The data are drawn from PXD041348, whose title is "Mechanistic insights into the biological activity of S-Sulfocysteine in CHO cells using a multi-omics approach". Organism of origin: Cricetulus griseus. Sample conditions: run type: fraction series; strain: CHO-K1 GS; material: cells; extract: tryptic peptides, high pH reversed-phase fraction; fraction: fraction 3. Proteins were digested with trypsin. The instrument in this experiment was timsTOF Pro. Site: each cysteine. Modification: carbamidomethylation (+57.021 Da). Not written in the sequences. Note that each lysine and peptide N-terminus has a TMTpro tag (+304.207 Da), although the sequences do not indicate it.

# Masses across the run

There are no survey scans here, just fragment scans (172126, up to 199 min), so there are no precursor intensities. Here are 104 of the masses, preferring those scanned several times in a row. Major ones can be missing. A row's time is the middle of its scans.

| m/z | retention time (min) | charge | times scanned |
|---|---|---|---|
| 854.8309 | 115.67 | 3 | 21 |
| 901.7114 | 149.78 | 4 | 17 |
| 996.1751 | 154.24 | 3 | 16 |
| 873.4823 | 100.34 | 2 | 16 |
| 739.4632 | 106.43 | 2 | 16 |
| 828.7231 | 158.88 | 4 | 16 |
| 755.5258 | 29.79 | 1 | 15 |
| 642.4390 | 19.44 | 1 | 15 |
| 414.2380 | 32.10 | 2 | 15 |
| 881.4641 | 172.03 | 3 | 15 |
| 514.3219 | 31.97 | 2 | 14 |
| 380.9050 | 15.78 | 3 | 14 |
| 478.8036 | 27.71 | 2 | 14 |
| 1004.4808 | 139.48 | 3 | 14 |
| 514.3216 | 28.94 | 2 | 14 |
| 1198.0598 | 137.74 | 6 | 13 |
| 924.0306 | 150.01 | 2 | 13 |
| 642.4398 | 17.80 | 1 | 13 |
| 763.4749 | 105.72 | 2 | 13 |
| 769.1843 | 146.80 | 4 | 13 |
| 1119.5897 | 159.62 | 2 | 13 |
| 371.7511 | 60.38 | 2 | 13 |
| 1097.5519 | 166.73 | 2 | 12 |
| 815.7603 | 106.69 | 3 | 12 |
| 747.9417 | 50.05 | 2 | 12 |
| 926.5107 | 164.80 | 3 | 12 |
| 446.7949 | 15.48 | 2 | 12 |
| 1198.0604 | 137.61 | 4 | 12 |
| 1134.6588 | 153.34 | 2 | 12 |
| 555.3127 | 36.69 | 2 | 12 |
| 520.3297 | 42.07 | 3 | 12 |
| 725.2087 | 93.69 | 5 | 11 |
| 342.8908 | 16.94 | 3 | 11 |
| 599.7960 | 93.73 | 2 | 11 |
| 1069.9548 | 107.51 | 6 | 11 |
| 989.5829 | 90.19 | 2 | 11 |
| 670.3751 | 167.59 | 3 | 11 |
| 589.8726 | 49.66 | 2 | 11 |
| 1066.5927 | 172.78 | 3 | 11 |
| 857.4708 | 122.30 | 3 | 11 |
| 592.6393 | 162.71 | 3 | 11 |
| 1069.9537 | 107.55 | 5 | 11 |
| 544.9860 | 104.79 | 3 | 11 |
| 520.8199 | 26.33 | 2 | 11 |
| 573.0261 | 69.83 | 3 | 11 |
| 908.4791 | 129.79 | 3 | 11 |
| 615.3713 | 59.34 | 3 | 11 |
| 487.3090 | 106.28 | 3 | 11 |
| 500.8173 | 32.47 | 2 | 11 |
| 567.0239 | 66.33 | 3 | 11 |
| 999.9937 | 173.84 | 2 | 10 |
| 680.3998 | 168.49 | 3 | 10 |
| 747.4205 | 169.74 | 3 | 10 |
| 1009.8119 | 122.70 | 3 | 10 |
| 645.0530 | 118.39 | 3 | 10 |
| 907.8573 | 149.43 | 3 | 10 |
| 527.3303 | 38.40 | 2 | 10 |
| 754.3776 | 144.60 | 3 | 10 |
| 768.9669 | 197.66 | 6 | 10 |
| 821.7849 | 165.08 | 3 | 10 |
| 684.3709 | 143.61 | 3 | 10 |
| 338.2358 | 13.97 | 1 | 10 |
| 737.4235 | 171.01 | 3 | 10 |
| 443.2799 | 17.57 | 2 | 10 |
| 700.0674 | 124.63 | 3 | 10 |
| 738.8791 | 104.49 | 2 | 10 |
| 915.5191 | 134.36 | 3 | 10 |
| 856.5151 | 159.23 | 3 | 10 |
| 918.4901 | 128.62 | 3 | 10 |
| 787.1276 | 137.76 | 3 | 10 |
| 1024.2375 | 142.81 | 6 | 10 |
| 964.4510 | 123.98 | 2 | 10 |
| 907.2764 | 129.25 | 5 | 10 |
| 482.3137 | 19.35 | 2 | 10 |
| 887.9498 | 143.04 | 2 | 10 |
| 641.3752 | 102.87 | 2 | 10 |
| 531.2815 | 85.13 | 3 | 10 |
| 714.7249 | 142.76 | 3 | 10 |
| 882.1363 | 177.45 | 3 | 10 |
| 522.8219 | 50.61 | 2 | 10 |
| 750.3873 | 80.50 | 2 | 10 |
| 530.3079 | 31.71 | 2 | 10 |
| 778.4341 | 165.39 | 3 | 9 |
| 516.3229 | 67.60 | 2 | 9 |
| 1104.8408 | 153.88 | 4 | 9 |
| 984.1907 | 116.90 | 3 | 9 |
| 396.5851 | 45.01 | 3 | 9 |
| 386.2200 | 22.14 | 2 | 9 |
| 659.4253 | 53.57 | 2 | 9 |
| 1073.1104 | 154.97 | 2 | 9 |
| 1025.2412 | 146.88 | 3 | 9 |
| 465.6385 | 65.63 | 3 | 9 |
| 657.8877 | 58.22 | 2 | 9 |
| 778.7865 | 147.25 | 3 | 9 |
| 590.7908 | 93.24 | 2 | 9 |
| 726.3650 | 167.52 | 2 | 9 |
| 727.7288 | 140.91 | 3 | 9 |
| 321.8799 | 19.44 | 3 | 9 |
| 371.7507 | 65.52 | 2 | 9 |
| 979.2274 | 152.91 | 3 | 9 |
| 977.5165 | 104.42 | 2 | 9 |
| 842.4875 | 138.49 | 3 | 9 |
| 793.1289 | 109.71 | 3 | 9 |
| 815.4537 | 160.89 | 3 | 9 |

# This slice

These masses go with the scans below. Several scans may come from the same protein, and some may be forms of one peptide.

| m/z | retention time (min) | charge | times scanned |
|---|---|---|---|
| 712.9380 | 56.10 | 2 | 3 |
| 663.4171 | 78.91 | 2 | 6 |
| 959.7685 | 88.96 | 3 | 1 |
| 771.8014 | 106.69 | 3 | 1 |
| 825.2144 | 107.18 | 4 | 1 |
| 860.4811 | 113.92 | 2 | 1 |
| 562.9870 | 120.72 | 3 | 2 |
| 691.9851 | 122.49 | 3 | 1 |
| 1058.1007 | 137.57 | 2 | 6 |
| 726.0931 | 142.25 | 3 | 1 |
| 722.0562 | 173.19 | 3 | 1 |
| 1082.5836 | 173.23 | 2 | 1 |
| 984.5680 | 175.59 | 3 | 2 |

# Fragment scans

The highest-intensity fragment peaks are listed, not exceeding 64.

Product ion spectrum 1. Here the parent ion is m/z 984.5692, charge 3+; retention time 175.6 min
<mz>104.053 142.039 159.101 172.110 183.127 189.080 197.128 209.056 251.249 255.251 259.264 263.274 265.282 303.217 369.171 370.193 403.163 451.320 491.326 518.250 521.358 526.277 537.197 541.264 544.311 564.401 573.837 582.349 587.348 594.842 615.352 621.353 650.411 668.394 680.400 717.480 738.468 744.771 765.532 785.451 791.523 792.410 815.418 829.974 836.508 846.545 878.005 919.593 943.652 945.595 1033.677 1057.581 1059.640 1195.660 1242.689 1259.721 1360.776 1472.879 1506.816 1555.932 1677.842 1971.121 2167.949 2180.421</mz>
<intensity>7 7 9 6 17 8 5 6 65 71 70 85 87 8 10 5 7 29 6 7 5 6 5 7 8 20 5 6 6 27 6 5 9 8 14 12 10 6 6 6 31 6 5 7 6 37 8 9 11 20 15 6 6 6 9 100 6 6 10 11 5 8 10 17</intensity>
Best match: SVILEVNEAVLTESMIQNLIK
Certainty: strong, 90%
Also possible: none
Protein: Protein diaphanous homolog 1 (Diaph1, A0A9J7J7U5)
Peak identities: imm. M = 104.053; y1 = 451.320; y2 = 564.401; y7-NH3^2+ = 573.837; b4 = 717.480; y4 = 791.523; y5 = 919.593; b6 = 945.595; b7 = 1059.640; b9-NH3 = 1242.689; b9 = 1259.721

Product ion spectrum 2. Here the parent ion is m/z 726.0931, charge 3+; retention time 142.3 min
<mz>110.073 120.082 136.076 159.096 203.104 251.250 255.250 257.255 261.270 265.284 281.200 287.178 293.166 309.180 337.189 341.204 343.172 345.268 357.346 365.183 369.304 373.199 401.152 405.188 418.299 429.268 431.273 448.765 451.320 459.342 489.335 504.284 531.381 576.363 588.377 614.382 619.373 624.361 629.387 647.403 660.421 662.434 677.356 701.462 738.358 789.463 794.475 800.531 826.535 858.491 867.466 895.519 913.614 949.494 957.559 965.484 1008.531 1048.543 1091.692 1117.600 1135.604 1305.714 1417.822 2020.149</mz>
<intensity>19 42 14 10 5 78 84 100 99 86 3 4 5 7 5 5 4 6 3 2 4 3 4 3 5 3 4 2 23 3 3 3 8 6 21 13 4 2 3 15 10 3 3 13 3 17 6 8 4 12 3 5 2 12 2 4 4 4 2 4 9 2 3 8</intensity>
Best match: LIEECVSQIVLHK
Certainty: very strong, 99%
Also possible: none
Protein: Protein diaphanous homolog 1 (Diaph1, A0A9J7J7U5)
Peak identities: imm. H = 110.073; b1 = 418.299; y1 = 451.320; b2 = 531.381; y2 = 588.377; y8^2+ = 614.382; b3 = 660.421; y3 = 701.462; b4 = 789.463; y4 = 800.531; y5 = 913.614; b5 = 949.494; b7-H2O = 1117.600; b7 = 1135.604

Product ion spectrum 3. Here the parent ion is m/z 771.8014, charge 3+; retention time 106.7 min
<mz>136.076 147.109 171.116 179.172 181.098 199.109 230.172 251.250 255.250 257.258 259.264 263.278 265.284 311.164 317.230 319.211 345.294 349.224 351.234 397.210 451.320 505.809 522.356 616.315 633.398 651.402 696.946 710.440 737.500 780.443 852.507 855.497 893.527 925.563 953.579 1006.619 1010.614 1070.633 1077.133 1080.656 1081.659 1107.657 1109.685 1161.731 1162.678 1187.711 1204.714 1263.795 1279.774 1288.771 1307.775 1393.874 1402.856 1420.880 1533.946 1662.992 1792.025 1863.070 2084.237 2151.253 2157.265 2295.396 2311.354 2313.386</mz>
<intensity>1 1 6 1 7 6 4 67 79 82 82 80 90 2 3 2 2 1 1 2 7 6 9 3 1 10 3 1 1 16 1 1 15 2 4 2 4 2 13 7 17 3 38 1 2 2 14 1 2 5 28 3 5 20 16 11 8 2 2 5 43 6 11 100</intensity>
Best match: KSEGVPTILEEAK
Certainty: very strong, 99%
Also possible: none
Protein: Protein diaphanous homolog 1 (Diaph1, A0A9J7J7U5)
Peak identities: y1 = 451.320; b4^2+ = 505.809; y2 = 522.356; y3-H2O = 633.398; y3 = 651.402; y4 = 780.443; y5 = 893.527; b3 = 953.579; y6 = 1006.619; b4 = 1010.614; y7 = 1107.657; b5 = 1109.685; y8 = 1204.714; b7 = 1307.775; b8-H2O = 1402.856; b8 = 1420.880; b9 = 1533.946; b10 = 1662.992; b11 = 1792.025; b12 = 1863.070; prec = 2313.386

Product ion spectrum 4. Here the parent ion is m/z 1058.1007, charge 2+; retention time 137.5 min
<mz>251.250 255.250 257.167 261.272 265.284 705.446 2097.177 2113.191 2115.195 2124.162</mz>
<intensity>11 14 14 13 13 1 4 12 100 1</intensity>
Best match: ISSLLEEQFQQGK
Certainty: weak, 60%
Also possible: none of these - weak, 40%
Protein: 40S ribosomal protein S8 (Rps8, A0A8C2QPQ2), if the peptide is right
Peak identities: b4 = 705.446; prec = 2115.195

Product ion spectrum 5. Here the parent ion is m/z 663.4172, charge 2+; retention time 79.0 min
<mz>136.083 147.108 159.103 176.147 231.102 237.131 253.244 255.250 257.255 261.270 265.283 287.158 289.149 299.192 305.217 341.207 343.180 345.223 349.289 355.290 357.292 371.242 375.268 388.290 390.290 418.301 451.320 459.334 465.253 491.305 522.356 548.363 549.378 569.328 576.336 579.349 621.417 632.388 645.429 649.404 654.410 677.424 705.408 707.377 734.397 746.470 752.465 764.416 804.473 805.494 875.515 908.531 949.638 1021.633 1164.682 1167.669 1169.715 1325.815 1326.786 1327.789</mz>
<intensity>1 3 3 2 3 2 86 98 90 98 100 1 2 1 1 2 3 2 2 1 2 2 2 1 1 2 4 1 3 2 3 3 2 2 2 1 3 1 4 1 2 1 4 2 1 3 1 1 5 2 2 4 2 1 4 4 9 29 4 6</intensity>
Best match: LTGEVAK
Certainty: strong, 90%
Also possible: none
Protein: Protein diaphanous homolog 1 (Diaph1, A0A9J7J7U5)
Peak identities: b1 = 418.301; y1 = 451.320; y2 = 522.356; a3 = 548.363; y3 = 621.417; prec-H2O^2+ = 654.410; b4 = 705.408; b5 = 804.473; b6 = 875.515; y6 = 908.531

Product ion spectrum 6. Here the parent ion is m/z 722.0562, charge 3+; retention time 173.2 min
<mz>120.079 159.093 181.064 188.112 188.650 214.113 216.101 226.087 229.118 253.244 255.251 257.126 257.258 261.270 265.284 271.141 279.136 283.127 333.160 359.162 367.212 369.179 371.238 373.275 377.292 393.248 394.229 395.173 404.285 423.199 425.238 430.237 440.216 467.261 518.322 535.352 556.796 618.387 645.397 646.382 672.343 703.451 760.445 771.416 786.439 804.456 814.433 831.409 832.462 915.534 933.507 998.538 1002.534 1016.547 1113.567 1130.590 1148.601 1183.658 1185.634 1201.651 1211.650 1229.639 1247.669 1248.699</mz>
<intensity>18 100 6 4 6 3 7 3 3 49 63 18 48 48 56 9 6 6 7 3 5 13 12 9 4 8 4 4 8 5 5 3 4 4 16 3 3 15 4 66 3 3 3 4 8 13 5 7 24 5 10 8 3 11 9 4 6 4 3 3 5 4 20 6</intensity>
Best match: VNQWTTNVVEQTLSQL
Certainty: very strong, 99%
Also possible: none
Protein: Dynein light chain Tctex-type 1 (Dynlt1, A0A061IGM0)
Peak identities: imm. W = 159.093; b1 = 404.285; b2 = 518.322; a3 = 618.387; b3 = 646.382; y6-NH3 = 672.343; b4 = 832.462; b5 = 933.507; y9-H2O = 998.538; y9 = 1016.547; y10-NH3 = 1113.567; y10 = 1130.590; b7 = 1148.601; b8-H2O = 1229.639; b8 = 1247.669

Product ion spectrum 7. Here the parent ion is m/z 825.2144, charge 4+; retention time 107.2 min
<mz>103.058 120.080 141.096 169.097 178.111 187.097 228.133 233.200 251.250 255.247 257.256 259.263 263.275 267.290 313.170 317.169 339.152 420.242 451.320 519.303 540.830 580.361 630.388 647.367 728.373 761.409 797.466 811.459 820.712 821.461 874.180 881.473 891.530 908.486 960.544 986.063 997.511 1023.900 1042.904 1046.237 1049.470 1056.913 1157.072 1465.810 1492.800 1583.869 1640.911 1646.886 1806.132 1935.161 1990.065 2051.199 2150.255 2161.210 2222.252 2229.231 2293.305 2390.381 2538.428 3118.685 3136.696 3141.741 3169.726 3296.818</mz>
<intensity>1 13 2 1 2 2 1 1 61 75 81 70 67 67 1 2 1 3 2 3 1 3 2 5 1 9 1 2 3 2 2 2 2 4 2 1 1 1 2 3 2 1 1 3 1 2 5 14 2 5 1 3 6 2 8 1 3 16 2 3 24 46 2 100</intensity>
Best match: DVQNFPAATDEKDKFVEK
Certainty: strong, 90%
Also possible: none
Protein: Protein diaphanous homolog 1 (Diaph1, A0A9J7J7U5)
Peak identities: imm. F = 120.080; b1 = 420.242; y1 = 451.320; b2 = 519.303; y2 = 580.361; b3 = 647.367; b4 = 761.409; y13^3+ = 797.466; prec-H2O^4+ = 820.712; b5 = 908.486; y7 = 1806.132; y8 = 1935.161; y11 = 2222.252; y12 = 2293.305; y13 = 2390.381

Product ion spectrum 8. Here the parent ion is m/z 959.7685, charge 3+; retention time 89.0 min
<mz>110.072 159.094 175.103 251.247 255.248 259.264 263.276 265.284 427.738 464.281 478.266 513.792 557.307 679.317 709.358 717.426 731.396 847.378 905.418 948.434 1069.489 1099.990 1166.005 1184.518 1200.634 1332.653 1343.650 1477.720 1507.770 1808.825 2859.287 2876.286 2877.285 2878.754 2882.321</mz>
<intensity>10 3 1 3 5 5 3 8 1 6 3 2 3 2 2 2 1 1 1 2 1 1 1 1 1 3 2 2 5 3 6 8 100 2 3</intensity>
Best match: NGAGLHTASSCFWDSSTDGSCTVR
Certainty: strong, 90%
Also possible: none
Protein: Dynein light chain Tctex-type 1 (Dynlt1, A0A061IGM0)
Peak identities: imm. H = 110.072; imm. W = 159.094; b6^2+ = 427.738; b7^2+ = 478.266; b8^2+ = 513.792; b9^2+ = 557.307; y6 = 679.317; b5 = 717.426; b15^2+ = 948.434; b18^2+ = 1099.990; y21^2+ = 1166.005; b10 = 1200.634; b11-NH3 = 1343.650; b14 = 1808.825; prec = 2877.285

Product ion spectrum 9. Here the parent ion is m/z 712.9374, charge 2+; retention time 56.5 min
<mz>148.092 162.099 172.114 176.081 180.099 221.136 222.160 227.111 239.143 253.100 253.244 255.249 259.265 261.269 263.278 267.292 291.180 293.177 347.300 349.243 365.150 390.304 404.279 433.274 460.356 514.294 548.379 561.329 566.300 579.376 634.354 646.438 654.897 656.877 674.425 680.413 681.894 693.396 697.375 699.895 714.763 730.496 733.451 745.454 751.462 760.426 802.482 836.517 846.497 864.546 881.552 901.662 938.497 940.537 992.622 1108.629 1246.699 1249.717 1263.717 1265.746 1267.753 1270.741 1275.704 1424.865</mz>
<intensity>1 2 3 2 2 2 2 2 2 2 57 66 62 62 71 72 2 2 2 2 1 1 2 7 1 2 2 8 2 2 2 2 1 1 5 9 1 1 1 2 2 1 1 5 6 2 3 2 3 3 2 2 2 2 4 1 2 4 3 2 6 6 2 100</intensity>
Best match: QQIATQK
Certainty: strong, 90%
Also possible: none
Protein: Protein diaphanous homolog 1 (Diaph1, A0A9J7J7U5)
Peak identities: b1 = 433.274; b2 = 561.329; y2 = 579.376; b3 = 674.425; y3 = 680.413; y4-H2O = 733.451; b4 = 745.454; y4 = 751.462; b5 = 846.497; y5 = 864.546; y6 = 992.622; prec = 1424.865

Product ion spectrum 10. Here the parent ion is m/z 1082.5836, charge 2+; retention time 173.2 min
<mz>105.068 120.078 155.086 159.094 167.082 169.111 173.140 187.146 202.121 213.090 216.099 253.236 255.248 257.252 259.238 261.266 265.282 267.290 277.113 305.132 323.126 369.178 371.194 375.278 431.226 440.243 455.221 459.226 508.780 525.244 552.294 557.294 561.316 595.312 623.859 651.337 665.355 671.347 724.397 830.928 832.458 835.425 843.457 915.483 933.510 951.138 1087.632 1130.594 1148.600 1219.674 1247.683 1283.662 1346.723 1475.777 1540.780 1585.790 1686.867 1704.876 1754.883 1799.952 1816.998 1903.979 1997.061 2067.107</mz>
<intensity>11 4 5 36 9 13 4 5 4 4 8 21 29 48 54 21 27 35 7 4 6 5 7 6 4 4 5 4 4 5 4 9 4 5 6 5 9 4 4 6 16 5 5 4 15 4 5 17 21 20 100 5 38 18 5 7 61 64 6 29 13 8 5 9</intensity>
Same neutral mass as scan 6, in a different charge state and at about the same time. The peaks in common include that scan's b4, b5, b7, b8 and y10.
Best match: VNQWTTNVVEQTLSQL
Certainty: very strong, 99%
Also possible: none
Protein: Dynein light chain Tctex-type 1 (Dynlt1, A0A061IGM0)
Peak identities: imm. W = 159.094; y5 = 561.316; b4 = 832.458; b5-H2O = 915.483; b5 = 933.510; y10 = 1130.594; b7 = 1148.600; a8 = 1219.674; b8 = 1247.683; b9 = 1346.723; b10 = 1475.777; b11-H2O = 1585.790; b12-H2O = 1686.867; b12 = 1704.876; b13-H2O = 1799.952

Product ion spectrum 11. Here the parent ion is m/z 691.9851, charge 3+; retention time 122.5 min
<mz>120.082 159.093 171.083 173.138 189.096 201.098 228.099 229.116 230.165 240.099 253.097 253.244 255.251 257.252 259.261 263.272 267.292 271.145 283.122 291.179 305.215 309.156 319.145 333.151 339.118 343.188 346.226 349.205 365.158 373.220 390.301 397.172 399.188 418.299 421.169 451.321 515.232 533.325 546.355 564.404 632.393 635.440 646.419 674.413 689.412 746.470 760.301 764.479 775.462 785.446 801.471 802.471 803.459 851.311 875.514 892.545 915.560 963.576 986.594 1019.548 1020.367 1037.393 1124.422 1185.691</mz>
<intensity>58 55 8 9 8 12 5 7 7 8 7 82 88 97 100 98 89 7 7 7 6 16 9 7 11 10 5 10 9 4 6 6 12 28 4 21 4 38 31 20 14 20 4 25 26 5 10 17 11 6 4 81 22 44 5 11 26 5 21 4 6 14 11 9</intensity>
Best match: LDVGNFSWGSECCT(-h2o)R
Certainty: weak, 40%
Also possible: LDVGNFSWGS(-h2o)ECCTR - very weak, 30%; LDVGNFSWGSE(-h2o)CCTR - very weak, 15%
Protein: 40S ribosomal protein S8 (Rps8, A0A8C2QPQ2)
Peak identities (first sequence): imm. F = 120.082; imm. W = 159.093; whole tag = 305.215; a1 = 390.301; b1 = 418.299; b2 = 533.325; b3 = 632.393; b4 = 689.412; a5 = 775.462; b5-H2O = 785.446; b5 = 803.459; y7 = 851.311; b7-H2O = 1019.548; y8-NH3 = 1020.367; y8 = 1037.393; y9 = 1124.422

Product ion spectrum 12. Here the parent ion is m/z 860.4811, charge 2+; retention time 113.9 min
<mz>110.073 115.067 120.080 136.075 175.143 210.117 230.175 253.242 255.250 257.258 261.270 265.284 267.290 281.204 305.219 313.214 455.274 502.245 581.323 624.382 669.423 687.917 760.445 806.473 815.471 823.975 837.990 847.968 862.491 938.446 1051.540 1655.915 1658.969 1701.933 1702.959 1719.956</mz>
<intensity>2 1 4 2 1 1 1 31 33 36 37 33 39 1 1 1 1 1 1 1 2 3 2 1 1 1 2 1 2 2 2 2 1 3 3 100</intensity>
Best match: FENNELFAK
Certainty: strong, 90%
Also possible: none
Protein: Protein diaphanous homolog 1 (Diaph1, A0A9J7J7U5)
Peak identities: imm. F = 120.080; b2 = 581.323; y3 = 669.423; b5 = 938.446; b6 = 1051.540; prec = 1719.956

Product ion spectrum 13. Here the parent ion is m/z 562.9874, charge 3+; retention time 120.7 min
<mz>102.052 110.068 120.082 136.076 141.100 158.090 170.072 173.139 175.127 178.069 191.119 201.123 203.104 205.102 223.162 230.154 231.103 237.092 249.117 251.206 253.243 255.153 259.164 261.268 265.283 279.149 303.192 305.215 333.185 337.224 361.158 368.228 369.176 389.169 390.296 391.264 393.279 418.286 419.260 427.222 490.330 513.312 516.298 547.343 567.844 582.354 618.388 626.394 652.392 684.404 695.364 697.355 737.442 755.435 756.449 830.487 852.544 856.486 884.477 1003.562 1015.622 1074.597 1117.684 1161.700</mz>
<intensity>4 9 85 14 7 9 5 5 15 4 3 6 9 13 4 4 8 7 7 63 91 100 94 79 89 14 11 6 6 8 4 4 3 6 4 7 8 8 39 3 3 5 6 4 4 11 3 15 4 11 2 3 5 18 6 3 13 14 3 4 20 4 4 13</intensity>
Best match: NPPAFTELQLPR
Certainty: very strong, 99%
Also possible: none
Protein: 2',5'-phosphodiesterase 12 (Pde12, A0A8C2MTM5)
Peak identities: imm. F = 120.082; y1-NH3 = 158.090; whole tag = 305.215; y3-NH3 = 368.228; a1 = 391.264; b1 = 419.260; y4 = 513.312; y5 = 626.394; b4 = 684.404; y6-H2O = 737.442; y6 = 755.435; y7 = 856.486; y8 = 1003.562; y9 = 1074.597

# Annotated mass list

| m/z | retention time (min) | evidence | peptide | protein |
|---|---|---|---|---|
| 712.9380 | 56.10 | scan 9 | QQIATQK | Diaph1 |
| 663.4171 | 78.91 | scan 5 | LTGEVAK | Diaph1 |
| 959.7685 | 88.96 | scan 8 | NGAGLHTASSCFWDSSTDGSCTVR | Dynlt1 |
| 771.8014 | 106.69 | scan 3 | KSEGVPTILEEAK | Diaph1 |
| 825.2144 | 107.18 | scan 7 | DVQNFPAATDEKDKFVEK | Diaph1 |
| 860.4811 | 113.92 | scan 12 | FENNELFAK | Diaph1 |
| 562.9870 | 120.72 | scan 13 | NPPAFTELQLPR | Pde12 |
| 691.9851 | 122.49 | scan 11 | LDVGNFSWGSECCT(-h2o)R (site uncertain) | Rps8 |
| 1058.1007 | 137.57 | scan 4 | ISSLLEEQFQQGK (uncertain) | Rps8, if the peptide is right |
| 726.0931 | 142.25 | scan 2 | LIEECVSQIVLHK | Diaph1 |
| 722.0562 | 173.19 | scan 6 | VNQWTTNVVEQTLSQL | Dynlt1 |
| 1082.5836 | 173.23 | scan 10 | VNQWTTNVVEQTLSQL | Dynlt1 |
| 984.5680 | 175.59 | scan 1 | SVILEVNEAVLTESMIQNLIK | Diaph1 |

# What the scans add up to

- Scans 1, 2, 3, 5, 7, 9 and 12: 7 peptides of Protein diaphanous homolog 1 (Diaph1, A0A9J7J7U5). These scans cover residues 433-445, 528-534, 544-550, 784-792, 854-874, 1050-1067 and 1231-1243 of its 1250 residues.
- Scans 6, 8 and 10: 2 peptides of Dynein light chain Tctex-type 1 (Dynlt1, A0A061IGM0). These scans cover residues 39-54 and 73-96 of its 113 residues.